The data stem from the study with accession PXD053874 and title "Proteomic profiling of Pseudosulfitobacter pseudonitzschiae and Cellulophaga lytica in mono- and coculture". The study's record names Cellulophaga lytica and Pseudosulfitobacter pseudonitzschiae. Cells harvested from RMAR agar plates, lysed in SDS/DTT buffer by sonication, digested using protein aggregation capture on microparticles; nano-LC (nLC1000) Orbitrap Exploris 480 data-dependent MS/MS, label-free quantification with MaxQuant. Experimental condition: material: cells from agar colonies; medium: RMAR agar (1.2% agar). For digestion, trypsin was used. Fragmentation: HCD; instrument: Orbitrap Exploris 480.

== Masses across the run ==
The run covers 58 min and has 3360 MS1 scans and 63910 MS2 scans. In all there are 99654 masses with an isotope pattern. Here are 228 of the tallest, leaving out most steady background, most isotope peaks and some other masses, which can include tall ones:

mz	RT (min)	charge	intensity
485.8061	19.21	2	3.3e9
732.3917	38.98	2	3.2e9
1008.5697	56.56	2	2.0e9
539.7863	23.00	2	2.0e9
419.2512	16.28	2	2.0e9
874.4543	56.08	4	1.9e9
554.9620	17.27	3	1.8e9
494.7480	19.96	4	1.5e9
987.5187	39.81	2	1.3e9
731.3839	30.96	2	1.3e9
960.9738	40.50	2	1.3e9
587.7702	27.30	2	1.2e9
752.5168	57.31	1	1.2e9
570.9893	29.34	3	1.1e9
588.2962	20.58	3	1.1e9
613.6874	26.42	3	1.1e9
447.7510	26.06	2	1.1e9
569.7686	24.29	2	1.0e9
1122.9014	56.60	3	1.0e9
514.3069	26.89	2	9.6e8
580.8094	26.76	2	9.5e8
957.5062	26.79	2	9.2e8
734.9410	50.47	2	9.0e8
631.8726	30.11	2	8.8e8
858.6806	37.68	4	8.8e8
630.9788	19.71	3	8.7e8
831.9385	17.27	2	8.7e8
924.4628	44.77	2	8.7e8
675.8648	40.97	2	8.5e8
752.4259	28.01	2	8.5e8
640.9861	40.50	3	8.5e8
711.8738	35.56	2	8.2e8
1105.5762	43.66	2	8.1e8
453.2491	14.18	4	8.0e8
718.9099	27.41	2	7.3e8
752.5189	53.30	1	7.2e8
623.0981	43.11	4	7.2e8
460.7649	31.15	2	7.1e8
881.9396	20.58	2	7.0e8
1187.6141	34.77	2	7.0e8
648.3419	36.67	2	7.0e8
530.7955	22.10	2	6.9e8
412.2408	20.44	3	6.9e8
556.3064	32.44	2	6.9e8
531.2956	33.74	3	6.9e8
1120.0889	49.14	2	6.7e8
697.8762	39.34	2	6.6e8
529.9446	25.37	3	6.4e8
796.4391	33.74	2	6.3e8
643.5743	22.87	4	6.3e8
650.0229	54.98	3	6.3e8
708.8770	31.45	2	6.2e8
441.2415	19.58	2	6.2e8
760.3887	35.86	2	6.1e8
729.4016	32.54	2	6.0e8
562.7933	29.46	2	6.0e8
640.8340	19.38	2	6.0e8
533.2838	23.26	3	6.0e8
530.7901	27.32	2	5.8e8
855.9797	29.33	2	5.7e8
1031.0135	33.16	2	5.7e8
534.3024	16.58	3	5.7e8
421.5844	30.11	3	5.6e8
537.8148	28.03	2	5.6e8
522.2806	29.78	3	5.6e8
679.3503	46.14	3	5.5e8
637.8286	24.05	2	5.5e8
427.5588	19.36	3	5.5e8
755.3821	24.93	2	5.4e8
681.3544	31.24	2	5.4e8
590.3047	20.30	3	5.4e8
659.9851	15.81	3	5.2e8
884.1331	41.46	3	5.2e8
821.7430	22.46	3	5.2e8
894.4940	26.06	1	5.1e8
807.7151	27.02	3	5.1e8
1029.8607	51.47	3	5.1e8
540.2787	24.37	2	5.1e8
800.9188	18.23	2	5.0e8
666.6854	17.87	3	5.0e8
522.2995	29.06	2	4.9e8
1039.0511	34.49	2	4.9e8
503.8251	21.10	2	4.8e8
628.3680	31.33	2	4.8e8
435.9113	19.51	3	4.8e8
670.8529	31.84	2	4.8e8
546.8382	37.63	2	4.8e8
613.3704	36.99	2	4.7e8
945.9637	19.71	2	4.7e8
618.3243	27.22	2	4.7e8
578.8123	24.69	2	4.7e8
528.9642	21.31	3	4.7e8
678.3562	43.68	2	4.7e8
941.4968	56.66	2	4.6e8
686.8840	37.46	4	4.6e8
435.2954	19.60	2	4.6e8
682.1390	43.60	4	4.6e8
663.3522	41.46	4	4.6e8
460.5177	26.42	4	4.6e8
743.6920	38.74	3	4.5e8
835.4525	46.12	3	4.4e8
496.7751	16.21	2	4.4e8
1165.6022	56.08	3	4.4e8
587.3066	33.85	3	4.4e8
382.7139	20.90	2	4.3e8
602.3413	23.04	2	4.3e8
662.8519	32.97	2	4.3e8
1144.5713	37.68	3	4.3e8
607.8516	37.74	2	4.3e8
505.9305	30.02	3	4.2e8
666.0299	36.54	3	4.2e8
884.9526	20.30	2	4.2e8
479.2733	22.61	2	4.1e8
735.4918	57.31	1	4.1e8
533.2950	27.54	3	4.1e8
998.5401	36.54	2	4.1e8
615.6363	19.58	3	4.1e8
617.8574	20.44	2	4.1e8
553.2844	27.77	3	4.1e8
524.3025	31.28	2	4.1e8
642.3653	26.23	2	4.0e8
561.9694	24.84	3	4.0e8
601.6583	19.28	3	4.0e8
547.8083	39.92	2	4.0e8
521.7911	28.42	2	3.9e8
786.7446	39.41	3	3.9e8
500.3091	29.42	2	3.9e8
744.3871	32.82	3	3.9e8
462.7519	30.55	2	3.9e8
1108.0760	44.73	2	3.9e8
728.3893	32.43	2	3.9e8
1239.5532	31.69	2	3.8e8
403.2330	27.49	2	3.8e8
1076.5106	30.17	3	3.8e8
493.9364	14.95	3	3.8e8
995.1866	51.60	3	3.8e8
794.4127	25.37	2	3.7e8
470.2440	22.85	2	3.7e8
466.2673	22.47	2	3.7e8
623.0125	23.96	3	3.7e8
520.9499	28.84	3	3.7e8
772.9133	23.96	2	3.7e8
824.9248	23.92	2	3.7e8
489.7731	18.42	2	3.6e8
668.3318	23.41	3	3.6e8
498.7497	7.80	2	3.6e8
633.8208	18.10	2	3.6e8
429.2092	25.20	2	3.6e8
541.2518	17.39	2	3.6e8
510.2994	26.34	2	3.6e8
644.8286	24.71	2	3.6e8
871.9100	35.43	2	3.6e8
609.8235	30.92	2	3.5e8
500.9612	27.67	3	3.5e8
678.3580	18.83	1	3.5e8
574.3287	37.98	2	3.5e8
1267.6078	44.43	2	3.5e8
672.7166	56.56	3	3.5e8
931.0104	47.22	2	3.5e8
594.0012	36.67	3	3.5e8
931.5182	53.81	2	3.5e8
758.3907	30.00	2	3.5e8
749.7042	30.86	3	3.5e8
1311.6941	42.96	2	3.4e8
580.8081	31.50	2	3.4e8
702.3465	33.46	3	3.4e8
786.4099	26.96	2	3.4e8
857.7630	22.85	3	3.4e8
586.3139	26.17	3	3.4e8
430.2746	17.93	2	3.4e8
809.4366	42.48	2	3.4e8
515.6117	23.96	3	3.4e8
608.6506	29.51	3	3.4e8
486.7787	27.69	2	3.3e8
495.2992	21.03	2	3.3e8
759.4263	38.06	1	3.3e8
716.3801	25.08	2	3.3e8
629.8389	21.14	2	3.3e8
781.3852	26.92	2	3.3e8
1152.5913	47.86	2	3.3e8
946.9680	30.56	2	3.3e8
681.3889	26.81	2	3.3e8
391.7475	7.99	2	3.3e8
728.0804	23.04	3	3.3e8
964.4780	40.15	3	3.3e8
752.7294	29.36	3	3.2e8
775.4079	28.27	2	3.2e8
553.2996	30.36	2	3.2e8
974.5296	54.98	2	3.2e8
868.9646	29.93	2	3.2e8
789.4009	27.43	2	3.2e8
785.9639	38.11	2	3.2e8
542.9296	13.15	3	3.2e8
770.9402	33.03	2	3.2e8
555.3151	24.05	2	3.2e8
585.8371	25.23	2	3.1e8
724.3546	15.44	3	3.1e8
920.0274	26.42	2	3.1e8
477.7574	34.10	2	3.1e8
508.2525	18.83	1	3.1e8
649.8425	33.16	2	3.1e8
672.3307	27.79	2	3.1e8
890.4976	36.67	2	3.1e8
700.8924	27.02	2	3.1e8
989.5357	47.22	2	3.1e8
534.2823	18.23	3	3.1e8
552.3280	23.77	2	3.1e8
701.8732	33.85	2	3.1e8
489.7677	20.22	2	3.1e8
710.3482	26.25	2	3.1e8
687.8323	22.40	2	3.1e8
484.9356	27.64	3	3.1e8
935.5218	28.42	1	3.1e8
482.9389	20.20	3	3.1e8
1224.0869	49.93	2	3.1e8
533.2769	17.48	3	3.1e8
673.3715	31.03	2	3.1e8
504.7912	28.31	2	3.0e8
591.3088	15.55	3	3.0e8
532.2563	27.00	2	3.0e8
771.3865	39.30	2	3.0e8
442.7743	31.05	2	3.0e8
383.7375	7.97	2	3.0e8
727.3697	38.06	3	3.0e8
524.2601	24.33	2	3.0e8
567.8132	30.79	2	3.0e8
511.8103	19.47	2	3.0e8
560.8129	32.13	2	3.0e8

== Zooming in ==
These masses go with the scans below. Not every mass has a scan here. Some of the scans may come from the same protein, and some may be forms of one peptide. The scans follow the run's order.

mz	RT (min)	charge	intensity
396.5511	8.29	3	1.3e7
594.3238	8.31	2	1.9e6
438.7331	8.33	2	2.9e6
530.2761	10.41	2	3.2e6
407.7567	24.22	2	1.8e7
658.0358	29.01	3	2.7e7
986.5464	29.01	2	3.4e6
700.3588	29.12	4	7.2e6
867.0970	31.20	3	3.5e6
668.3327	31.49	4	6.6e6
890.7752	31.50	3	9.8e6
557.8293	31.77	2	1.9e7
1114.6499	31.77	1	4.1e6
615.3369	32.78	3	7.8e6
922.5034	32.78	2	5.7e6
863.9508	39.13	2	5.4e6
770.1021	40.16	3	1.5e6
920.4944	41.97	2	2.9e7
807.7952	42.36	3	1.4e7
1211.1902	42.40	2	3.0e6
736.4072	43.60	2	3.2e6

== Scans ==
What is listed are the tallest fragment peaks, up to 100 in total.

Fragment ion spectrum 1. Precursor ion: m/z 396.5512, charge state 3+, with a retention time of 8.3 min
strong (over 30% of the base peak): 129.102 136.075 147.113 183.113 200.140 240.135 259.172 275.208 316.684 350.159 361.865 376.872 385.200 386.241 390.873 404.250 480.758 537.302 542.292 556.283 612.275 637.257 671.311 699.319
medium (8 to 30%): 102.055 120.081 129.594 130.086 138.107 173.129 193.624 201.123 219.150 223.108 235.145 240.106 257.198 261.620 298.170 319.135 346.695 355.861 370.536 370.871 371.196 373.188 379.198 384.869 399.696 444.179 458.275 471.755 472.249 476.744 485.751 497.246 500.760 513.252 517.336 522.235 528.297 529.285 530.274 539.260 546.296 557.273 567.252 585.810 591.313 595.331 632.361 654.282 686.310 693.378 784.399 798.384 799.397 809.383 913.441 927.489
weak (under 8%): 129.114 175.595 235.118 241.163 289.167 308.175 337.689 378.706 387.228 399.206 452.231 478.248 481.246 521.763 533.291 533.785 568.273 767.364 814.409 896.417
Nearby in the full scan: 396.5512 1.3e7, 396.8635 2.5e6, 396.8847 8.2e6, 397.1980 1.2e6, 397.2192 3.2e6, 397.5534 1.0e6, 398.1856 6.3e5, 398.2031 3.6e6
Peptide matches:
  NLRGDDLEKK, probability 0.99
Source protein: Alkyl hydroperoxide reductase/ Thiol specific antioxidant/ Mal allergen (Celly_2819, F0RBI6)
Annotated peaks: 147.113 y1; 275.208 y2; 138.107 y2++; 404.250 y3; 517.336 y4; 259.172 y4++; 632.361 y5; 316.684 y5++; 480.758 y8++; 537.302 y9++; 556.283 b5; 671.311 b6; 784.399 b7; 913.441 b8; 129.102 y1-H2O; 130.086 y1-NH3; 257.198 y2-H2O; 129.594 y2-NH3++; 386.241 y3-H2O; 387.228 y3-NH3; 193.624 y3-H2O++; 308.175 y5-NH3++; 471.755 y8-H2O++; 472.249 y8-NH3++; 528.297 y9-H2O++; 539.260 b5-NH3; 654.282 b6-NH3; 767.364 b7-NH3; 896.417 b8-NH3; 200.140 a2; 390.873 precursor-NH3+++; 102.055 imm. E; 129.114 imm. R

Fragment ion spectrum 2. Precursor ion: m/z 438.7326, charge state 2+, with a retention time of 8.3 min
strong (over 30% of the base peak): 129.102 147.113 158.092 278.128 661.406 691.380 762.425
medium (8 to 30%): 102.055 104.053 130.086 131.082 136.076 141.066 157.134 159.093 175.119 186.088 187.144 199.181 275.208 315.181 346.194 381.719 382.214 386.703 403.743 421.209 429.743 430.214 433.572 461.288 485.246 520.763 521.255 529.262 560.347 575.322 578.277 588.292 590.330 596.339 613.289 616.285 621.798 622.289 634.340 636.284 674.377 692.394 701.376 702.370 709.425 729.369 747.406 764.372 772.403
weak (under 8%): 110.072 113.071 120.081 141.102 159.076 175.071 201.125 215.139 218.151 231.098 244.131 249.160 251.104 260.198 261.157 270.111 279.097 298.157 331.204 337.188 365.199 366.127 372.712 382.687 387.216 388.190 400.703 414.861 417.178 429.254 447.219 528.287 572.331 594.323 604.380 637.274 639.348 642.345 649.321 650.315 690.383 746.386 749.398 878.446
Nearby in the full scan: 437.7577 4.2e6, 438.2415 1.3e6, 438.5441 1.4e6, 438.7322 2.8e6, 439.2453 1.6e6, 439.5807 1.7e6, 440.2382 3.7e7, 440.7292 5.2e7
Peptide matches:
  NATEWKK, probability 0.99
Source protein: Alkyl hydroperoxide reductase/ Thiol specific antioxidant/ Mal allergen (Celly_2819, F0RBI6)
Annotated peaks: 147.113 y1; 275.208 y2; 461.288 y3; 590.330 y4; 691.380 y5; 346.194 y5++; 762.425 y6; 186.088 b2; 129.102 y1-H2O; 130.086 y1-NH3; 337.188 y5-H2O++; 372.712 y6-H2O++; 270.111 b3-NH3; 158.092 a2; 417.178 int. TEW; 102.055 imm. E; 159.093 imm. W

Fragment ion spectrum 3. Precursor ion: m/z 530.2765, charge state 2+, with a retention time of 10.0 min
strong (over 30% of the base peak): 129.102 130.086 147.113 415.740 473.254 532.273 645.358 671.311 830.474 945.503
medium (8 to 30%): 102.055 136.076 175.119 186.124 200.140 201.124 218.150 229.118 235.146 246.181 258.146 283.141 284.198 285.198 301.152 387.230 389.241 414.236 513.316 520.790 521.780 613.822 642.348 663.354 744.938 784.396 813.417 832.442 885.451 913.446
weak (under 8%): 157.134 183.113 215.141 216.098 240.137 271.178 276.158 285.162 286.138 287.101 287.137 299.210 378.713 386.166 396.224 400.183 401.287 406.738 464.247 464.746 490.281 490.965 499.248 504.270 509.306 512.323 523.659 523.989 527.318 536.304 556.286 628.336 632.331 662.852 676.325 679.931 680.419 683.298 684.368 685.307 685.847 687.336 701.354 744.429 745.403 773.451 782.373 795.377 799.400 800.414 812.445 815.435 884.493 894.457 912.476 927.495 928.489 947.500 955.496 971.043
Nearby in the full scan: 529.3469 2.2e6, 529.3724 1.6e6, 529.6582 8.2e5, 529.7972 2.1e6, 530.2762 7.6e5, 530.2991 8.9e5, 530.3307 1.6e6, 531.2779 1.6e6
Compared with scan 1, the neutral mass is about 128.09 Da lighter. Shared peaks include scan 1's b5, b6, b7, b8 and y1. Shifted by that mass, divided by the ion's charge: that scan's y3 to 276.158 (y2 here), y4 to 389.241 (y3 here), y5 to 504.270 (y4 here), y9++ to 473.254 (y8++ here).
Peptide matches:
  NLRGDDLEK, probability 0.99
Source protein: Alkyl hydroperoxide reductase/ Thiol specific antioxidant/ Mal allergen (Celly_2819, F0RBI6)
Annotated peaks: 147.113 y1; 276.158 y2; 389.241 y3; 504.270 y4; 676.325 y6; 945.503 y8; 473.254 y8++; 556.286 b5; 671.311 b6; 784.396 b7; 913.446 b8; 129.102 y1-H2O; 130.086 y1-NH3; 258.146 y2-H2O; 927.495 y8-H2O; 928.489 y8-NH3; 464.247 y8-H2O++; 464.746 y8-NH3++; 200.140 a2; 885.451 a8; 102.055 imm. E
Looks chimeric with: IDGKLDGNVK, charge 2, m/z 529.80; its peaks: 229.118 b2; 246.181 y2; 414.236 b4; 527.318 b5; 532.273 y5; 642.348 b6; 645.358 y6; 773.451 y7; 813.417 b8; 830.474 y8

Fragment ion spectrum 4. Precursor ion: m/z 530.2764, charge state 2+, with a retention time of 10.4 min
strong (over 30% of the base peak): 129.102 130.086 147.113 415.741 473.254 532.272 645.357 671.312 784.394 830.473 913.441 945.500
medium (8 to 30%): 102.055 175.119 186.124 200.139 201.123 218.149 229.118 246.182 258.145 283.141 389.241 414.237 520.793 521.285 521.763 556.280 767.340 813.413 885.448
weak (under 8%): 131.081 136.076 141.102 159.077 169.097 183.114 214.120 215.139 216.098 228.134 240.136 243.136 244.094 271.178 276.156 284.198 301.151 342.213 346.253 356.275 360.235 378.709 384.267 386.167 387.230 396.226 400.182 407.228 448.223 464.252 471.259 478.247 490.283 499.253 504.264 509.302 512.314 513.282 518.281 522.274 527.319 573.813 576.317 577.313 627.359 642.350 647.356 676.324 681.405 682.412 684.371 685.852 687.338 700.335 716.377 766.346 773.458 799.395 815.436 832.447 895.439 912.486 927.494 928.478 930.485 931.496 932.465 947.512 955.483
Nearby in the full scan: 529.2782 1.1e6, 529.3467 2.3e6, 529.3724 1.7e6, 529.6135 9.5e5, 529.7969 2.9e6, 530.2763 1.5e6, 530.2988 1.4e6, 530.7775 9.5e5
Same precursor as scan 3 and at about the same time. Recurring here: that scan's b8, y1, y2, y3, y4, y6, y8 and y8++.
Peptide matches:
  NLRGDDLEK, probability 0.99
Source protein: Alkyl hydroperoxide reductase/ Thiol specific antioxidant/ Mal allergen (Celly_2819, F0RBI6)
Annotated peaks: 147.113 y1; 276.156 y2; 389.241 y3; 504.264 y4; 676.324 y6; 945.500 y8; 473.254 y8++; 228.134 b2; 556.280 b5; 671.312 b6; 784.394 b7; 913.441 b8; 129.102 y1-H2O; 130.086 y1-NH3; 258.145 y2-H2O; 927.494 y8-H2O; 928.478 y8-NH3; 464.252 y8-H2O++; 895.439 b8-H2O; 448.223 b8-H2O++; 200.139 a2; 885.448 a8; 521.763 precursor-NH3++; 102.055 imm. E
Looks chimeric with: IDGKLDGNVK, charge 2, m/z 529.80; its peaks: 229.118 b2; 246.182 y2; 414.237 b4; 527.319 b5; 532.272 y5; 642.350 b6; 645.357 y6; 813.413 b8; 830.473 y8

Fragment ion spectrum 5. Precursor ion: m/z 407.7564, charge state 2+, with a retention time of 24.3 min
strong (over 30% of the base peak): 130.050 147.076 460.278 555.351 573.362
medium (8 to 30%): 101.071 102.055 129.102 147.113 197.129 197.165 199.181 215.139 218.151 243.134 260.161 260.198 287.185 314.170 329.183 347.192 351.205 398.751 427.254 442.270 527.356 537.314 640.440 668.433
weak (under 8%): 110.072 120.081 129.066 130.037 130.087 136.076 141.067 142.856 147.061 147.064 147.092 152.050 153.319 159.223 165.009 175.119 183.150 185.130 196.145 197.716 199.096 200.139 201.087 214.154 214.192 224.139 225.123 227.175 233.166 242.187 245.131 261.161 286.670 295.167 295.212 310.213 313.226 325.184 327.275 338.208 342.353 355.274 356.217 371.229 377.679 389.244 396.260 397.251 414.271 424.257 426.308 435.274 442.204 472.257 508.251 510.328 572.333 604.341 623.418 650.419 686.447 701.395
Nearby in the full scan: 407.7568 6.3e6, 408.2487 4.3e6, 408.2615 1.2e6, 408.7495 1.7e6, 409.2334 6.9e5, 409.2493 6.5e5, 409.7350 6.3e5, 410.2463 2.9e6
Peptide matches:
  KIAELLQ, probability 0.95
Source protein: Alkyl hydroperoxide reductase/ Thiol specific antioxidant/ Mal allergen (Celly_2819, F0RBI6)
Annotated peaks: 147.076 y1; 260.161 y2; 242.187 b2; 313.226 b3; 442.270 b4; 555.351 b5; 668.433 b6; 129.066 y1-H2O; 130.050 y1-NH3; 243.134 y2-NH3; 356.217 y3-NH3; 295.212 b3-H2O; 424.257 b4-H2O; 650.419 b6-H2O; 214.192 a2; 414.271 a4; 527.356 a5; 640.440 a6; 398.751 precursor-H2O++; 314.170 int. IAE; 427.254 int. IAEL; 101.071 imm. Q; 102.055 imm. E
Looks chimeric with: ELLLEAK, charge 2, m/z 408.25; its peaks: 147.113 y1; 218.151 y2; 347.192 y3; 460.278 y4; 573.362 y5; 686.447 y6

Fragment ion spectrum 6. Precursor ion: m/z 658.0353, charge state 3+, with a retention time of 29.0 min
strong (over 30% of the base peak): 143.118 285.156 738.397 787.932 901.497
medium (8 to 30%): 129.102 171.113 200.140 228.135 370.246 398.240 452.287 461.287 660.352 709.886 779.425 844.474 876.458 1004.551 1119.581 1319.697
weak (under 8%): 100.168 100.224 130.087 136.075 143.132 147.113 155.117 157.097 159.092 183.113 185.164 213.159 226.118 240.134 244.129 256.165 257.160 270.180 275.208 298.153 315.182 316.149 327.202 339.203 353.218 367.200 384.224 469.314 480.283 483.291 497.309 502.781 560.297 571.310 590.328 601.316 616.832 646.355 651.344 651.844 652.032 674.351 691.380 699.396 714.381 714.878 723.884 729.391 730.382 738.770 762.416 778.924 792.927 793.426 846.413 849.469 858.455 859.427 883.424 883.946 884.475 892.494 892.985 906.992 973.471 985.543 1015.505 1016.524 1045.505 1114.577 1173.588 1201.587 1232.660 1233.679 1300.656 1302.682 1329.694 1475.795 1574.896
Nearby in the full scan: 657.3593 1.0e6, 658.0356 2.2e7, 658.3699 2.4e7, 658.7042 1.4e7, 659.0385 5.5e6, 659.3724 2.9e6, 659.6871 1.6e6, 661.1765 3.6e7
Relative to scan 2, the neutral mass is about 1095.63 Da heavier. Shared peaks include scan 2's y1, y2, y3, y4, y5 and y6.
Peptide matches:
  GLNIVGVSLDKNATEWKK, probability 0.99
Source protein: Alkyl hydroperoxide reductase/ Thiol specific antioxidant/ Mal allergen (Celly_2819, F0RBI6)
Annotated peaks: 147.113 y1; 275.208 y2; 461.287 y3; 590.328 y4; 691.380 y5; 762.416 y6; 876.458 y7; 1004.551 y8; 502.781 y8++; 1119.581 y9; 560.297 y9++; 1232.660 y10; 616.832 y10++; 1319.697 y11; 660.352 y11++; 709.886 y12++; 1475.795 y13; 738.397 y13++; 787.932 y14++; 844.474 y15++; 901.497 y16++; 171.113 b2; 285.156 b3; 398.240 b4; 497.309 b5; 129.102 y1-H2O; 130.087 y1-NH3; 674.351 y5-NH3; 858.455 y7-H2O; 859.427 y7-NH3; 1302.682 y11-NH3; 651.344 y11-H2O++; 651.844 y11-NH3++; 729.391 y13-H2O++; 778.924 y14-H2O++; 779.425 y14-NH3++; 892.494 y16-H2O++; 892.985 y16-NH3++; 480.283 b5-NH3; 143.118 a2; 257.160 a3; 370.246 a4; 469.314 a5; 652.032 precursor-H2O+++; 157.097 int. VG; 185.164 int. IV-CO; 200.140 int. LN-CO; 213.159 int. IV; 228.135 int. LN; 244.129 int. DK; 256.165 int. VGV; 270.180 int. IVG; 315.182 int. WK; 316.149 int. SLD; 327.202 int. NIV; 384.224 int. NIVG; 159.092 imm. W

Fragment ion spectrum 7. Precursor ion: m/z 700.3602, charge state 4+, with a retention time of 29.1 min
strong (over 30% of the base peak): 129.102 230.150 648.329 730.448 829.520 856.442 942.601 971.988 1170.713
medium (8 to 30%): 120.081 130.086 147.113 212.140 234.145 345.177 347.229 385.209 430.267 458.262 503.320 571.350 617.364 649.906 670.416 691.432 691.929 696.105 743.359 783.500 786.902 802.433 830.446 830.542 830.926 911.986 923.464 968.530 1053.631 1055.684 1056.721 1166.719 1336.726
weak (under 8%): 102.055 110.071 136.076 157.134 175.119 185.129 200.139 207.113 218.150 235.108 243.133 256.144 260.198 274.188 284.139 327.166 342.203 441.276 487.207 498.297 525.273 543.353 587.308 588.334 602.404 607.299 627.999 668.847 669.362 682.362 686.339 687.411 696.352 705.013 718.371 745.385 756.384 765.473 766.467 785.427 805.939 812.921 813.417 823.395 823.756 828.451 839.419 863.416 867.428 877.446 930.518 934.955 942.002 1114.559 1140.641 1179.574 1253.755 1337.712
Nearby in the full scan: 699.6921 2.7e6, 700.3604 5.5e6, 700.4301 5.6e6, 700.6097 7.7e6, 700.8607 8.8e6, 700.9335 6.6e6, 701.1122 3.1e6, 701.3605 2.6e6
Peptide matches:
  KAIEEDGLPWSHVYNEKDVQEIAK, probability 0.99
Source protein: Alkyl hydroperoxide reductase/ Thiol specific antioxidant/ Mal allergen (Celly_2819, F0RBI6)
Annotated peaks: 147.113 y1; 218.150 y2; 588.334 y5; 687.411 y6; 802.433 y7; 930.518 y8; 587.308 y10++; 668.847 y11++; 718.371 y12++; 786.902 y13++; 923.464 y15++; 971.988 y16++; 648.329 y16+++; 1114.559 y19++; 200.139 b2; 686.339 b6; 743.359 b7; 856.442 b8; 813.417 b14++; 934.955 b16++; 823.395 b21+++; 129.102 y1-H2O; 130.086 y1-NH3; 839.419 b8-NH3; 828.451 a8; 696.105 precursor-NH3++++; 487.207 int. IEED; 607.299 int. PWSHV; 102.055 imm. E; 110.071 imm. H; 136.076 imm. Y; 696.352 precursor-NH3++++ M+1
Looks chimeric with: TKDILVLNGVISK, charge 2, m/z 700.43; its peaks: 230.150 b2; 234.145 y2; 345.177 b3; 347.229 y3; 458.262 b4; 503.320 y5; 571.350 b5; 617.364 y6; 670.416 b6; 730.448 y7; 783.500 b7; 829.520 y8; 942.601 y9; 1053.631 b10; 1055.684 y10; 1166.719 b11; 1170.713 y11; 1253.755 b12

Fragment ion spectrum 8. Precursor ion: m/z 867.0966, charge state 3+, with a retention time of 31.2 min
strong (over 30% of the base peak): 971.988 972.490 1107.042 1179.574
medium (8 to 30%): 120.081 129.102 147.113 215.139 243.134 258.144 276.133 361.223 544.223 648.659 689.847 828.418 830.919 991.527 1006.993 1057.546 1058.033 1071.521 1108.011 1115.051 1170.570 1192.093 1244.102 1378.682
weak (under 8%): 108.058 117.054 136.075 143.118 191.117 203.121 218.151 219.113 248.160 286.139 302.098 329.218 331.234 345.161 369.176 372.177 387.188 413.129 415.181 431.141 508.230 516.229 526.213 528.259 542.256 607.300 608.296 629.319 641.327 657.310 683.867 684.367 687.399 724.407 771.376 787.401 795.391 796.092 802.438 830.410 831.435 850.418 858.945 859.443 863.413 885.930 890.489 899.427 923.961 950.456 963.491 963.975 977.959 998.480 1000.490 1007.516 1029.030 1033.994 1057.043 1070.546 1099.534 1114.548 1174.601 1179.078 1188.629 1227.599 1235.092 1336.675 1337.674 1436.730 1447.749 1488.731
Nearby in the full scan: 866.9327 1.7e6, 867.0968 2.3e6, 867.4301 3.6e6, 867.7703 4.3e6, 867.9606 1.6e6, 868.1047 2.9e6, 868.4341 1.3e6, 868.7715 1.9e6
Against scan 7, this peptide measures about 199.14 Da lighter. Recurring here: that scan's y1, y2, y6, y7, y16++ and y19++. Moved by the same mass: scan 7's b7 to 544.223 (b5 here), b8 to 657.310 (b6 here).
Peptide matches:
  IEEDGLPWSHVYNEKDVQEIAK, probability 0.99
Source protein: Alkyl hydroperoxide reductase/ Thiol specific antioxidant/ Mal allergen (Celly_2819, F0RBI6)
Annotated peaks: 147.113 y1; 218.151 y2; 331.234 y3; 687.399 y6; 802.438 y7; 1336.675 y11; 830.410 y14++; 971.988 y16++; 1057.043 y18++; 1114.548 y19++; 1179.078 y20++; 243.134 b2; 372.177 b3; 544.223 b5; 657.310 b6; 899.427 b15++; 129.102 y1-H2O; 1170.570 y20-NH3++; 1235.092 y21-NH3++; 526.213 b5-H2O; 215.139 a2; 516.229 a5; 629.319 a6; 286.139 int. DGL; 302.098 int. EDG; 415.181 int. EDGL; 431.141 int. EEDG; 508.230 int. PWSH; 607.300 int. PWSHV; 136.075 imm. Y; 830.919 y14++ M+1; 1337.674 y11 M+1

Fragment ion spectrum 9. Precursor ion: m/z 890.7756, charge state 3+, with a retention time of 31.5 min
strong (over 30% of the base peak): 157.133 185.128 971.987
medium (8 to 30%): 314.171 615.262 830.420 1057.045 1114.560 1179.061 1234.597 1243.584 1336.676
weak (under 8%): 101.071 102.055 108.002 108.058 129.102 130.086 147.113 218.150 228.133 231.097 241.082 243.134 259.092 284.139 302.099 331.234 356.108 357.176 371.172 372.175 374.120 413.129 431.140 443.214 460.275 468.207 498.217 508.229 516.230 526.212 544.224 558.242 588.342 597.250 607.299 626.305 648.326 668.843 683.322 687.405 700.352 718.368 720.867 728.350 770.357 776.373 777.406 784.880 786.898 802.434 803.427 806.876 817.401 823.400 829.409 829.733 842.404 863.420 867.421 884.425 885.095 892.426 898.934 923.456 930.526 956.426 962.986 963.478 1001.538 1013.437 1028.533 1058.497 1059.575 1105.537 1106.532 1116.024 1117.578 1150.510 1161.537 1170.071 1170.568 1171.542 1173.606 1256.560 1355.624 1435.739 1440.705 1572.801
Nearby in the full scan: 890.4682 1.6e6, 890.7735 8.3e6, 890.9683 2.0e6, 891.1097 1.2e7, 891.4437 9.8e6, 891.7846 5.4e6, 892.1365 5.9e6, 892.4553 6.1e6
Against scan 8, this peptide measures about 71.04 Da heavier. Shared peaks include that scan's y6, y7, y11, y14++, y16++, y18++, y19++ and y20++. Shifted by that mass: scan 8's b2 to 314.171 (b3 here), b3 to 443.214 (b4 here), b5 to 615.262 (b6 here), b6 to 728.350 (b7 here).
Peptide matches:
  AIEEDGLPWSHVYNEKDVQEIAK, probability 0.99
Source protein: Alkyl hydroperoxide reductase/ Thiol specific antioxidant/ Mal allergen (Celly_2819, F0RBI6)
Annotated peaks: 147.113 y1; 218.150 y2; 331.234 y3; 460.275 y4; 588.342 y5; 687.405 y6; 802.434 y7; 930.526 y8; 1059.575 y9; 1173.606 y10; 1336.676 y11; 668.843 y11++; 1435.739 y12; 718.368 y12++; 1572.801 y13; 786.898 y13++; 830.420 y14++; 923.456 y15++; 971.987 y16++; 1028.533 y17++; 1057.045 y18++; 1114.560 y19++; 1179.061 y20++; 1243.584 y21++; 185.128 b2; 314.171 b3; 443.214 b4; 558.242 b5; 615.262 b6; 728.350 b7; 129.102 y1-H2O; 130.086 y1-NH3; 962.986 y16-H2O++; 963.478 y16-NH3++; 1105.537 y19-H2O++; 1170.071 y20-H2O++; 1170.568 y20-NH3++; 1234.597 y21-H2O++; 597.250 b6-H2O; 1161.537 b20-H2O++; 157.133 a2; 700.352 a7; 885.095 precursor-NH3+++; 228.133 int. VQ; 231.097 int. EE-CO; 241.082 int. EE-H2O; 243.134 int. IE; 259.092 int. EE; 284.139 int. PW; 302.099 int. EDG; 356.108 int. EED-H2O; 357.176 int. VQE; 371.172 int. PWS; 372.175 int. IEE; 374.120 int. EED; 431.140 int. EEDG; 508.229 int. PWSH; 607.299 int. PWSHV; 770.357 int. PWSHVY; 101.071 imm. Q; 102.055 imm. E

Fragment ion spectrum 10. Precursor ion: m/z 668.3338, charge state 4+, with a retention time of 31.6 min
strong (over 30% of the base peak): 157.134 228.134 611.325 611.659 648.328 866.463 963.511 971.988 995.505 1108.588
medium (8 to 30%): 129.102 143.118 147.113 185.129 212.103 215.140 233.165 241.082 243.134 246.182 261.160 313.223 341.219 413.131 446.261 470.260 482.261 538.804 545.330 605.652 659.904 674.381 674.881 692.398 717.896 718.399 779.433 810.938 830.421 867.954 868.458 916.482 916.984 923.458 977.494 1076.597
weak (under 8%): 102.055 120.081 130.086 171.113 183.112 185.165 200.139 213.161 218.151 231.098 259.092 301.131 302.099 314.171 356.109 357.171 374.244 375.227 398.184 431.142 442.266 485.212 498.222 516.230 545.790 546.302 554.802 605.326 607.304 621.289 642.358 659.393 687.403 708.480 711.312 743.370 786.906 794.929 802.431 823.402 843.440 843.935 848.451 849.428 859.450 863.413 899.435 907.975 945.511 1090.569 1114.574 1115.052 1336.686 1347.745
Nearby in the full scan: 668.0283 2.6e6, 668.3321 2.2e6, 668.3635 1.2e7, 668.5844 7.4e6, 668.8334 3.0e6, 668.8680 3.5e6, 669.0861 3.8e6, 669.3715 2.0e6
Same neutral mass as scan 9, in a different charge state and at about the same time. Recurring here: scan 9's y2, y6, y7, y11, y13++, y14++, y15++ and y16++.
Peptide matches:
  AIEEDGLPWSHVYNEKDVQEIAK, probability 0.99
Source protein: Alkyl hydroperoxide reductase/ Thiol specific antioxidant/ Mal allergen (Celly_2819, F0RBI6)
Annotated peaks: 147.113 y1; 218.151 y2; 687.403 y6; 802.431 y7; 1336.686 y11; 786.906 y13++; 830.421 y14++; 923.458 y15++; 971.988 y16++; 648.328 y16+++; 743.370 y19+++; 185.129 b2; 314.171 b3; 129.102 y1-H2O; 130.086 y1-NH3; 200.139 y2-H2O; 313.223 y3-H2O; 442.266 y4-H2O; 157.134 a2; 102.055 imm. E
Looks chimeric with: FIIPTDVEKFK, charge 2, m/z 668.88; its peaks: 261.160 b2; 374.244 b3; 866.463 y7; 963.511 y8; 1076.597 y9

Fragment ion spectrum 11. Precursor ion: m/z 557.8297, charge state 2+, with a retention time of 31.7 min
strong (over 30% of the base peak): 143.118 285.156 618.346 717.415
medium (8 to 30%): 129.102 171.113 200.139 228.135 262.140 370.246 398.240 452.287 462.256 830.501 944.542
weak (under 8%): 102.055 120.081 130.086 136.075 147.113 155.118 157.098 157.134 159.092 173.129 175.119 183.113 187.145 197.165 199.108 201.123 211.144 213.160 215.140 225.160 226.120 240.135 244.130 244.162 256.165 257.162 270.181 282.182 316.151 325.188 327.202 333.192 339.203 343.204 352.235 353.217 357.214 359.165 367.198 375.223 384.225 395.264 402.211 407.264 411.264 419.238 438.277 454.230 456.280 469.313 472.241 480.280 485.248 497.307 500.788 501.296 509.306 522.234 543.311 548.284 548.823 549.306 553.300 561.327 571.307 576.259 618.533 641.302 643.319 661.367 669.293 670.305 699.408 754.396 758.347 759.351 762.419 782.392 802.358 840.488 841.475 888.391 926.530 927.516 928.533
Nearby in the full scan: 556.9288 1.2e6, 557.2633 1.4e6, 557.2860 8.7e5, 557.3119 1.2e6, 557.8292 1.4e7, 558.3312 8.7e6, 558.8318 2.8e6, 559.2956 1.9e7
Against scan 6, the neutral mass is about 857.44 Da lighter. Recurring here: scan 6's b2, b3, b4, b5 and y1. Moved by the same mass: that scan's y9 to 262.140 (y2 here), y10 to 375.223 (y3 here), y11 to 462.256 (y4 here), y13 to 618.346 (y6 here).
Peptide matches:
  GLNIVGVSLDK, probability 0.99
Source protein: Alkyl hydroperoxide reductase/ Thiol specific antioxidant/ Mal allergen (Celly_2819, F0RBI6)
Annotated peaks: 147.113 y1; 262.140 y2; 375.223 y3; 462.256 y4; 561.327 y5; 618.346 y6; 717.415 y7; 830.501 y8; 944.542 y9; 171.113 b2; 285.156 b3; 398.240 b4; 497.307 b5; 129.102 y1-H2O; 130.086 y1-NH3; 244.130 y2-H2O; 357.214 y3-H2O; 543.311 y5-H2O; 699.408 y7-H2O; 926.530 y9-H2O; 927.516 y9-NH3; 480.280 b5-NH3; 143.118 a2; 257.162 a3; 370.246 a4; 469.313 a5; 548.823 precursor-H2O++; 157.098 int. VG; 173.129 int. SL-CO; 183.113 int. SL-H2O; 200.139 int. LN-CO; 201.123 int. SL; 213.160 int. IV; 228.135 int. LN; 256.165 int. VGV; 270.181 int. IVG; 316.151 int. SLD; 327.202 int. NIV; 384.225 int. NIVG
Looks chimeric with: MFKDGDTITIEPFR, charge 3, m/z 557.28; its peaks: 175.119 y1; 419.238 y3; 548.284 y4; 661.367 y5; 762.419 y6

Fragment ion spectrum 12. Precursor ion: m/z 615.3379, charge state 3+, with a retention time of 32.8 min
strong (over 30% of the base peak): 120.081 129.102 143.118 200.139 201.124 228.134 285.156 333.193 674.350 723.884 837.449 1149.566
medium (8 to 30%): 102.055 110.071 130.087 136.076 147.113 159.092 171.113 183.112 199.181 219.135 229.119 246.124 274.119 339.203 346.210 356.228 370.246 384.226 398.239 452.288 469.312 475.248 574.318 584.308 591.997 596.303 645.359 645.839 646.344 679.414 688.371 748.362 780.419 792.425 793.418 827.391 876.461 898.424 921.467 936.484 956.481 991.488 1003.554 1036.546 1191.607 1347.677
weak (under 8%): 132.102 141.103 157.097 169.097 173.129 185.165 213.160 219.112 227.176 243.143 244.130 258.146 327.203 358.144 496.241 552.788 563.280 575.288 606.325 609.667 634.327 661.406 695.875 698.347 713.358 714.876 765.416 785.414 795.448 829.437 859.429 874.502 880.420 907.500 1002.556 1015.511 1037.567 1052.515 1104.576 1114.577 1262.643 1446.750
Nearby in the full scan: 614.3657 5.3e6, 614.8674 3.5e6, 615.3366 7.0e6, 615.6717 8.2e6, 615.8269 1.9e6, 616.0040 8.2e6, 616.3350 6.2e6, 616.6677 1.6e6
Against scan 6, the neutral mass is about 128.09 Da lighter. The peaks in common include scan 6's b2, b3, b4 and y1. Shifted by that mass: scan 6's y3 to 333.193 (y2 here), y5 to 563.280 (y4 here), y6 to 634.327 (y5 here), y7 to 748.362 (y6 here), y8 to 876.461 (y7 here).
Peptide matches:
  GLNIVGVSLDKNATEWK, probability 0.99
Source protein: Alkyl hydroperoxide reductase/ Thiol specific antioxidant/ Mal allergen (Celly_2819, F0RBI6)
Annotated peaks: 147.113 y1; 333.193 y2; 563.280 y4; 634.327 y5; 748.362 y6; 876.461 y7; 991.488 y8; 496.241 y8++; 1104.576 y9; 552.788 y9++; 1191.607 y10; 596.303 y10++; 645.839 y11++; 1347.677 y12; 674.350 y12++; 1446.750 y13; 723.884 y13++; 780.419 y14++; 837.449 y15++; 171.113 b2; 285.156 b3; 398.239 b4; 129.102 y1-H2O; 130.087 y1-NH3; 859.429 y7-NH3; 714.876 y13-H2O++; 143.118 a2; 370.246 a4; 609.667 precursor-NH3+++; 157.097 int. VG; 173.129 int. SL-CO; 183.112 int. SL-H2O; 185.165 int. IV-CO; 200.139 int. LN-CO; 201.124 int. SL; 213.160 int. IV; 228.134 int. LN; 244.130 int. DK; 327.203 int. NIV; 384.226 int. NIVG; 102.055 imm. E; 159.092 imm. W; 646.344 y11++ M+1
Looks chimeric with: EVLNKLPMEFAVEAQK, charge 3, m/z 616.00; its peaks: 229.119 b2; 346.210 y3; 475.248 y4; 574.318 y5; 645.359 y6; 792.425 y7; 921.467 y8; 1052.515 y9; 1149.566 y10; 1262.643 y11

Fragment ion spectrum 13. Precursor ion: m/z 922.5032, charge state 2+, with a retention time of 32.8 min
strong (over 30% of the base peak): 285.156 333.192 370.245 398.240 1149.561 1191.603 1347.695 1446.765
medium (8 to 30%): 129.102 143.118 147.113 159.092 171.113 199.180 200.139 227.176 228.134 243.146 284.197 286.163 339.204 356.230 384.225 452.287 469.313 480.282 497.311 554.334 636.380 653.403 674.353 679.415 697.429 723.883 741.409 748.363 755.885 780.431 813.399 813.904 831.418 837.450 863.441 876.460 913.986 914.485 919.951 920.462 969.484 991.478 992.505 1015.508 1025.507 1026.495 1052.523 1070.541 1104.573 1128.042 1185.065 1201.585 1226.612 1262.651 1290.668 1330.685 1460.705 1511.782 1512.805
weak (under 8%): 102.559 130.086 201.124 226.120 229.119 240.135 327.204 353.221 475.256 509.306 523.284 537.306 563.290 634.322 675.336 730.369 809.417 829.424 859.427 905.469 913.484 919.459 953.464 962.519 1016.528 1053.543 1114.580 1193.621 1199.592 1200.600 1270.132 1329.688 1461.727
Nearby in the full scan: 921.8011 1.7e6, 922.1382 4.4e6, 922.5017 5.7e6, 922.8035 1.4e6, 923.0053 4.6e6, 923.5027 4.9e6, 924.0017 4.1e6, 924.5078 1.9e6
The same neutral mass as scan 12, at another charge and at about the same time. Shared peaks include that scan's y9, y10, y12, y12++, y13, y13++, y14++ and y15++.
Peptide matches:
  GLNIVGVSLDKNATEWK, probability 0.99
Source protein: Alkyl hydroperoxide reductase/ Thiol specific antioxidant/ Mal allergen (Celly_2819, F0RBI6)
Annotated peaks: 147.113 y1; 333.192 y2; 563.290 y4; 634.322 y5; 748.363 y6; 876.460 y7; 991.478 y8; 1104.573 y9; 1191.603 y10; 1290.668 y11; 1347.695 y12; 674.353 y12++; 1446.765 y13; 723.883 y13++; 780.431 y14++; 837.450 y15++; 171.113 b2; 285.156 b3; 398.240 b4; 497.311 b5; 554.334 b6; 653.403 b7; 129.102 y1-H2O; 130.086 y1-NH3; 859.427 y7-NH3; 1329.688 y12-H2O; 1330.685 y12-NH3; 480.282 b5-NH3; 537.306 b6-NH3; 636.380 b7-NH3; 143.118 a2; 370.245 a4; 469.313 a5; 913.484 precursor-H2O++; 913.986 precursor-NH3++; 200.139 int. LN-CO; 201.124 int. SL; 228.134 int. LN; 229.119 int. LD; 243.146 int. KN; 327.204 int. NIV; 384.225 int. NIVG; 159.092 imm. W; 914.485 precursor-NH3++ M+1

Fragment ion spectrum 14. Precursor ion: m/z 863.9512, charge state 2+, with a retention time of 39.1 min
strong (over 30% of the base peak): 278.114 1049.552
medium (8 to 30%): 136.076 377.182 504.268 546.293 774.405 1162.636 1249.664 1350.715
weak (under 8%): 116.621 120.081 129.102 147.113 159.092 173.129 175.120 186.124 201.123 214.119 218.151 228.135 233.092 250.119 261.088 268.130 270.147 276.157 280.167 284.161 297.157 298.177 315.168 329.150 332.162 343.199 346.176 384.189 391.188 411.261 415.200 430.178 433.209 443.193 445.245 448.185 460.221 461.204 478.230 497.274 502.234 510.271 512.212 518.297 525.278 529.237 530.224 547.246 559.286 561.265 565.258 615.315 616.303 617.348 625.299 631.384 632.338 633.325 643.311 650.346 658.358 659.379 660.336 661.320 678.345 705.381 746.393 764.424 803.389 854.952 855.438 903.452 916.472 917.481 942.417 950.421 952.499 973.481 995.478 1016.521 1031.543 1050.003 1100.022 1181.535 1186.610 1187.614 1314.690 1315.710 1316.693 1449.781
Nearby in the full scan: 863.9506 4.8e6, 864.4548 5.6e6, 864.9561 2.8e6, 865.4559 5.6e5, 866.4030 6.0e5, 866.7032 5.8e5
Peptide matches:
  YNVTSIPSTFILDEK, probability 0.99
Source protein: Alkyl hydroperoxide reductase/ Thiol specific antioxidant/ Mal allergen (Celly_2819, F0RBI6)
Annotated peaks: 147.113 y1; 276.157 y2; 391.188 y3; 504.268 y4; 617.348 y5; 764.424 y6; 952.499 y8; 1049.552 y9; 525.278 y9++; 1162.636 y10; 1249.664 y11; 1350.715 y12; 1449.781 y13; 278.114 b2; 377.182 b3; 478.230 b4; 565.258 b5; 678.345 b6; 129.102 y1-H2O; 1031.543 y9-H2O; 261.088 b2-NH3; 460.221 b4-H2O; 461.204 b4-NH3; 547.246 b5-H2O; 660.336 b6-H2O; 661.320 b6-NH3; 250.119 a2; 650.346 a6; 854.952 precursor-H2O++; 855.438 precursor-NH3++; 173.129 int. VT-CO; 186.124 int. NV-CO; 201.123 int. VT; 214.119 int. NV; 280.167 int. SIP-H2O; 297.157 int. NVT-H2O; 298.177 int. SIP; 315.168 int. NVT; 433.209 int. PSTF; 546.293 int. PSTFI; 659.379 int. PSTFIL; 120.081 imm. F; 136.076 imm. Y

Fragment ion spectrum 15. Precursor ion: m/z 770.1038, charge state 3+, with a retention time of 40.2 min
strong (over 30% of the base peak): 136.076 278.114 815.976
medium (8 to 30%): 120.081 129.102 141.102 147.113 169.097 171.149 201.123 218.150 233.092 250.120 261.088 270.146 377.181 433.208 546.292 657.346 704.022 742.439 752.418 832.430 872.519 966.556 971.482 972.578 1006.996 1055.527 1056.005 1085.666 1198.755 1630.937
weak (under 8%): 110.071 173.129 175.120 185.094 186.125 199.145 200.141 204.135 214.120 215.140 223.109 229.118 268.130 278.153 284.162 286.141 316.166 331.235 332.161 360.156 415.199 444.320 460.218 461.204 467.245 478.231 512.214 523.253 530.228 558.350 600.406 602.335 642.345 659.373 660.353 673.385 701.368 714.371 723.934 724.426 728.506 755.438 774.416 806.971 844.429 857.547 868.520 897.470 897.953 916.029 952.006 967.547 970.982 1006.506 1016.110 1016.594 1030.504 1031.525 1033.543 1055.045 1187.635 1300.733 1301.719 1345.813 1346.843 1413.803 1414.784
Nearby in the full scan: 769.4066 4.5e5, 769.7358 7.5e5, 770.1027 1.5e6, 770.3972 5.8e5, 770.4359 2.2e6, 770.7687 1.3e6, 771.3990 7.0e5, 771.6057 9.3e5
Compared with scan 14, this peptide measures about 581.40 Da heavier. Recurring here: that scan's b2, b3, b4 and y1. Moved by the same mass: scan 14's y2 to 857.547 (y8 here), y3 to 972.578 (y9 here), y4 to 1085.666 (y10 here), y5 to 1198.755 (y11 here), y6 to 1345.813 (y12 here).
Peptide matches:
  YNVTSIPSTFILDEKGVIIAK, probability 0.99
Source protein: Alkyl hydroperoxide reductase/ Thiol specific antioxidant/ Mal allergen (Celly_2819, F0RBI6)
Annotated peaks: 147.113 y1; 218.150 y2; 331.235 y3; 444.320 y4; 600.406 y6; 728.506 y7; 857.547 y8; 972.578 y9; 1085.666 y10; 1198.755 y11; 1345.813 y12; 723.934 y13++; 1630.937 y15; 815.976 y15++; 872.519 y16++; 916.029 y17++; 966.556 y18++; 278.114 b2; 377.181 b3; 478.231 b4; 129.102 y1-H2O; 200.141 y2-H2O; 201.123 y2-NH3; 806.971 y15-H2O++; 261.088 b2-NH3; 360.156 b3-NH3; 460.218 b4-H2O; 461.204 b4-NH3; 844.429 b8-H2O; 250.120 a2; 185.094 int. PS; 186.125 int. KG; 214.120 int. NV; 229.118 int. LD; 268.130 int. PST-H2O; 286.141 int. PST; 433.208 int. PSTF; 546.292 int. PSTFI; 120.081 imm. F; 136.076 imm. Y

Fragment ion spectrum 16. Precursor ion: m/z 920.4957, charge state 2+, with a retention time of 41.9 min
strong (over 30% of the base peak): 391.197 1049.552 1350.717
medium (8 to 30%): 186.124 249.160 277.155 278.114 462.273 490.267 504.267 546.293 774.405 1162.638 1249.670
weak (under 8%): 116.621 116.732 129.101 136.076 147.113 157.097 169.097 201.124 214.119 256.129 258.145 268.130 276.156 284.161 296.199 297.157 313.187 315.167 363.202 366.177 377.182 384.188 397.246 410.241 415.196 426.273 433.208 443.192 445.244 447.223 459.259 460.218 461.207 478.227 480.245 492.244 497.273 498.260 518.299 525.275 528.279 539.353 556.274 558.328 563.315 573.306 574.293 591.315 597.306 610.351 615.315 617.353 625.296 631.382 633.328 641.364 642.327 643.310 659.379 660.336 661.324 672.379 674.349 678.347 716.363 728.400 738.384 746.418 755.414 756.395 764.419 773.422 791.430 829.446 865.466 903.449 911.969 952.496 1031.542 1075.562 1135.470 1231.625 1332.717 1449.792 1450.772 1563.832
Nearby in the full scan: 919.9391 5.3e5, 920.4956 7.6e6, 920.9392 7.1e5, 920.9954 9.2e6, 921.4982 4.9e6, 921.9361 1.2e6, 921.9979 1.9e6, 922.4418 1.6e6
Relative to scan 14, this peptide measures about 113.09 Da heavier. The peaks in common include scan 14's y5, y6, y8, y9, y9++, y10, y11 and y12. Moved by the same mass: scan 14's b2 to 391.197 (b3 here), b3 to 490.267 (b4 here), b4 to 591.315 (b5 here), b5 to 678.347 (b6 here), b6 to 791.430 (b7 here).
Peptide matches:
  LYNVTSIPSTFILDEK, probability 0.99
Source protein: Alkyl hydroperoxide reductase/ Thiol specific antioxidant/ Mal allergen (Celly_2819, F0RBI6)
Annotated peaks: 147.113 y1; 276.156 y2; 504.267 y4; 617.353 y5; 764.419 y6; 865.466 y7; 952.496 y8; 1049.552 y9; 525.275 y9++; 1162.638 y10; 1249.670 y11; 1350.717 y12; 1563.832 y14; 277.155 b2; 391.197 b3; 490.267 b4; 591.315 b5; 678.347 b6; 791.430 b7; 1449.792 b13; 129.101 y1-H2O; 258.145 y2-H2O; 1031.542 y9-H2O; 1332.717 y12-H2O; 573.306 b5-H2O; 574.293 b5-NH3; 660.336 b6-H2O; 661.324 b6-NH3; 773.422 b7-H2O; 774.405 b7-NH3; 249.160 a2; 363.202 a3; 462.273 a4; 186.124 int. NV-CO; 201.124 int. VT; 214.119 int. NV; 278.114 int. YN; 297.157 int. NVT-H2O; 315.167 int. NVT; 377.182 int. YNV; 433.208 int. PSTF; 478.227 int. YNVT; 546.293 int. PSTFI; 659.379 int. PSTFIL; 136.076 imm. Y

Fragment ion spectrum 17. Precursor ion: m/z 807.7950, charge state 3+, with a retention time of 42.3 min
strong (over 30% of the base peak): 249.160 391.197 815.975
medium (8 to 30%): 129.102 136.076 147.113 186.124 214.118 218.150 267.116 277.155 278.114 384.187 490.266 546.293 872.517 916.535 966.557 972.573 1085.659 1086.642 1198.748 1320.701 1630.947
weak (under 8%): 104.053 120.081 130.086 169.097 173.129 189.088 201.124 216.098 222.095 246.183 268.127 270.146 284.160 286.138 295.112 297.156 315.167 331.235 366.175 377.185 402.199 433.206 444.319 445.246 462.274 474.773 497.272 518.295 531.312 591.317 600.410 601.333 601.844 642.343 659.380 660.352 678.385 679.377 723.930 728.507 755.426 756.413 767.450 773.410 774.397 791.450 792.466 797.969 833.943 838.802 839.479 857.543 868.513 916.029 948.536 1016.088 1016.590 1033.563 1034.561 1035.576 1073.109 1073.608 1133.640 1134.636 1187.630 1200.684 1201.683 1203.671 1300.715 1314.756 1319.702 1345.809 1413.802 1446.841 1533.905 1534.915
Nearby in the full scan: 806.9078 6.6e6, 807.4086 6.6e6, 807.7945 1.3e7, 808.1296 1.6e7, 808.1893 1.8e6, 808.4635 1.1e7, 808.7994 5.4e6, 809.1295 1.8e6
Relative to scan 15, the neutral mass is about 113.07 Da heavier. The peaks in common include scan 15's y11, y12, y13++, y15, y15++, y16++, y17++ and y18++. Moved by the same mass: scan 15's b2 to 391.197 (b3 here), b3 to 490.266 (b4 here), b4 to 591.317 (b5 here).
Peptide matches:
  LYNVTSIPSTFILDEKGVIIAK, probability 0.99
Source protein: Alkyl hydroperoxide reductase/ Thiol specific antioxidant/ Mal allergen (Celly_2819, F0RBI6)
Annotated peaks: 147.113 y1; 218.150 y2; 331.235 y3; 444.319 y4; 600.410 y6; 728.507 y7; 857.543 y8; 972.573 y9; 1085.659 y10; 1198.748 y11; 1345.809 y12; 1446.841 y13; 723.930 y13++; 1533.905 y14; 767.450 y14++; 1630.947 y15; 815.975 y15++; 872.517 y16++; 916.029 y17++; 966.557 y18++; 1016.088 y19++; 1073.109 y20++; 277.155 b2; 391.197 b3; 490.266 b4; 591.317 b5; 129.102 y1-H2O; 130.086 y1-NH3; 201.124 y2-NH3; 773.410 b7-H2O; 774.397 b7-NH3; 1319.702 b12-NH3; 249.160 a2; 462.274 a4; 186.124 int. KG; 189.088 int. TS; 214.118 int. NV; 268.127 int. PST-H2O; 278.114 int. YN; 286.138 int. PST; 297.156 int. NVT-H2O; 315.167 int. NVT; 377.185 int. YNV; 402.199 int. NVTS; 433.206 int. PSTF; 546.293 int. PSTFI; 659.380 int. PSTFIL; 120.081 imm. F; 136.076 imm. Y; 916.535 y17++ M+1; 1016.590 y19++ M+1; 1073.608 y20++ M+1; 1534.915 y14 M+1

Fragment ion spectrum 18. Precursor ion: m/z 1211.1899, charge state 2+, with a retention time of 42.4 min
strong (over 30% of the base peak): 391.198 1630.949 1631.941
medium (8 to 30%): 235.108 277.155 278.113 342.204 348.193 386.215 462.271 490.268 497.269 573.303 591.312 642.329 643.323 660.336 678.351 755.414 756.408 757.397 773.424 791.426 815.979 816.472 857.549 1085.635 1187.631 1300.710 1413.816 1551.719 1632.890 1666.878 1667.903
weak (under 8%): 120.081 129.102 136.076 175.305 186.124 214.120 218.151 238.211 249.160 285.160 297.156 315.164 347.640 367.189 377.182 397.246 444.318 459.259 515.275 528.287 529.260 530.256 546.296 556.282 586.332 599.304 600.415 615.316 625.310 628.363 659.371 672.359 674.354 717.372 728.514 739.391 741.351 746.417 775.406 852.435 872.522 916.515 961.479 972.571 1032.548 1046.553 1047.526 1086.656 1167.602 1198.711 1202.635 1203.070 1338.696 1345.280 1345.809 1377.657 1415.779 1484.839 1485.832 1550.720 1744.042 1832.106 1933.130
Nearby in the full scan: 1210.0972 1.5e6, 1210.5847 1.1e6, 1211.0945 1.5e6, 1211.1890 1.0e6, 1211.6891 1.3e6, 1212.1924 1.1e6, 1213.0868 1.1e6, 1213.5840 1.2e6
Same neutral mass as scan 17, at another charge and at about the same time. Recurring here: scan 17's y6, y7, y8, y9, y12, y15, y15++ and y16++.
Peptide matches:
  LYNVTSIPSTFILDEKGVIIAK, probability 0.99
Source protein: Alkyl hydroperoxide reductase/ Thiol specific antioxidant/ Mal allergen (Celly_2819, F0RBI6)
Annotated peaks: 218.151 y2; 444.318 y4; 600.415 y6; 728.514 y7; 857.549 y8; 972.571 y9; 1345.809 y12; 1630.949 y15; 815.979 y15++; 1744.042 y16; 872.522 y16++; 277.155 b2; 391.198 b3; 490.268 b4; 591.312 b5; 678.351 b6; 791.426 b7; 129.102 y1-H2O; 573.303 b5-H2O; 660.336 b6-H2O; 773.424 b7-H2O; 249.160 a2; 462.271 a4; 342.204 int. ILD; 377.182 int. YNV; 546.296 int. PSTFI; 120.081 imm. F; 136.076 imm. Y; 1631.941 y15 M+1

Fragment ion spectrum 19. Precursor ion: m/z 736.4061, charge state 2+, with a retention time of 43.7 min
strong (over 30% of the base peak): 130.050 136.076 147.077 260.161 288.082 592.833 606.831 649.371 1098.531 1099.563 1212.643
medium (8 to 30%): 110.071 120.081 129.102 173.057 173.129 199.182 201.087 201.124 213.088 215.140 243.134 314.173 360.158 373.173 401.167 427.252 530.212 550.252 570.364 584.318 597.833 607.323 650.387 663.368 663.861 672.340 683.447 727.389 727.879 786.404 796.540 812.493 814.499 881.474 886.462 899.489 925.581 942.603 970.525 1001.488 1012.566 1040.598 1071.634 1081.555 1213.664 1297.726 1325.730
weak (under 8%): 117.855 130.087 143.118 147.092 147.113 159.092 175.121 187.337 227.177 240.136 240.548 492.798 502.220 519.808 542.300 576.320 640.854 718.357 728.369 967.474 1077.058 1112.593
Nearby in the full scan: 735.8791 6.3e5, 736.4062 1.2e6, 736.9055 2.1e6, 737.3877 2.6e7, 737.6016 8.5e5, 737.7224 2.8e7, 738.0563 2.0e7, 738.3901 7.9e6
Against scan 5, the neutral mass is about 657.30 Da heavier. The peaks in common include scan 5's y1 and y2. Moved by the same mass: that scan's b2 to 899.489 (b8 here), b3 to 970.525 (b9 here), b4 to 1099.563 (b10 here), b5 to 1212.643 (b11 here), b6 to 1325.730 (b12 here).
Peptide matches:
  GDDLEKKIAELLQ, probability 0.99
Source protein: Alkyl hydroperoxide reductase/ Thiol specific antioxidant/ Mal allergen (Celly_2819, F0RBI6)
Annotated peaks: 147.077 y1; 260.161 y2; 814.499 y7; 942.603 y8; 1071.634 y9; 650.387 y11++; 173.057 b2; 288.082 b3; 401.167 b4; 530.212 b5; 786.404 b7; 899.489 b8; 970.525 b9; 1099.563 b10; 1212.643 b11; 606.831 b11++; 1325.730 b12; 663.368 b12++; 130.050 y1-NH3; 243.134 y2-NH3; 925.581 y8-NH3; 881.474 b8-H2O; 1081.555 b10-H2O; 597.833 b11-H2O++; 373.173 a4; 727.389 precursor-H2O++; 727.879 precursor-NH3++; 199.182 int. LL-CO; 201.087 int. AE; 227.177 int. LL; 314.173 int. IAE

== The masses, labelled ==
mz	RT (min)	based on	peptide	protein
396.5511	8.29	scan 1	NLRGDDLEKK	Alkyl hydroperoxide reductase/ Thiol specific antioxidant/ Mal allergen (F0RBI6)
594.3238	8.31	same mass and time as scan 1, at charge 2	NLRGDDLEKK	Alkyl hydroperoxide reductase/ Thiol specific antioxidant/ Mal allergen (F0RBI6)
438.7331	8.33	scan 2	NATEWKK	Alkyl hydroperoxide reductase/ Thiol specific antioxidant/ Mal allergen (F0RBI6)
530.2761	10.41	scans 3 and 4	NLRGDDLEK	Alkyl hydroperoxide reductase/ Thiol specific antioxidant/ Mal allergen (F0RBI6)
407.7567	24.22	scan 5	KIAELLQ	Alkyl hydroperoxide reductase/ Thiol specific antioxidant/ Mal allergen (F0RBI6)
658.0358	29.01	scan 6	GLNIVGVSLDKNATEWKK	Alkyl hydroperoxide reductase/ Thiol specific antioxidant/ Mal allergen (F0RBI6)
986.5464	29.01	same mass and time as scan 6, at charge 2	GLNIVGVSLDKNATEWKK	Alkyl hydroperoxide reductase/ Thiol specific antioxidant/ Mal allergen (F0RBI6)
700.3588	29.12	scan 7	KAIEEDGLPWSHVYNEKDVQEIAK	Alkyl hydroperoxide reductase/ Thiol specific antioxidant/ Mal allergen (F0RBI6)
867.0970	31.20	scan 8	IEEDGLPWSHVYNEKDVQEIAK	Alkyl hydroperoxide reductase/ Thiol specific antioxidant/ Mal allergen (F0RBI6)
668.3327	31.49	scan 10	AIEEDGLPWSHVYNEKDVQEIAK	Alkyl hydroperoxide reductase/ Thiol specific antioxidant/ Mal allergen (F0RBI6)
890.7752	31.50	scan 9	AIEEDGLPWSHVYNEKDVQEIAK	Alkyl hydroperoxide reductase/ Thiol specific antioxidant/ Mal allergen (F0RBI6)
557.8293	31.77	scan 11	GLNIVGVSLDK	Alkyl hydroperoxide reductase/ Thiol specific antioxidant/ Mal allergen (F0RBI6)
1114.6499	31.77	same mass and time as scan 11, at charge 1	GLNIVGVSLDK	Alkyl hydroperoxide reductase/ Thiol specific antioxidant/ Mal allergen (F0RBI6)
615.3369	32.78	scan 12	GLNIVGVSLDKNATEWK	Alkyl hydroperoxide reductase/ Thiol specific antioxidant/ Mal allergen (F0RBI6)
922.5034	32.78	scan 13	GLNIVGVSLDKNATEWK	Alkyl hydroperoxide reductase/ Thiol specific antioxidant/ Mal allergen (F0RBI6)
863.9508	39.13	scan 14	YNVTSIPSTFILDEK	Alkyl hydroperoxide reductase/ Thiol specific antioxidant/ Mal allergen (F0RBI6)
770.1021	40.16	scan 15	YNVTSIPSTFILDEKGVIIAK	Alkyl hydroperoxide reductase/ Thiol specific antioxidant/ Mal allergen (F0RBI6)
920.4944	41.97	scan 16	LYNVTSIPSTFILDEK	Alkyl hydroperoxide reductase/ Thiol specific antioxidant/ Mal allergen (F0RBI6)
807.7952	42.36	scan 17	LYNVTSIPSTFILDEKGVIIAK	Alkyl hydroperoxide reductase/ Thiol specific antioxidant/ Mal allergen (F0RBI6)
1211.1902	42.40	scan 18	LYNVTSIPSTFILDEKGVIIAK	Alkyl hydroperoxide reductase/ Thiol specific antioxidant/ Mal allergen (F0RBI6)
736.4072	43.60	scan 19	GDDLEKKIAELLQ	Alkyl hydroperoxide reductase/ Thiol specific antioxidant/ Mal allergen (F0RBI6)

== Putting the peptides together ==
- Scans 1, 2, 3, 4, 5, 6, 7, 8, 9, 10, 11, 12, 13, 14, 15, 16, 17, 18 and 19: 15 peptides of Alkyl hydroperoxide reductase/ Thiol specific antioxidant/ Mal allergen (Celly_2819, F0RBI6). These scans cover residues 291-369 of its 369 residues.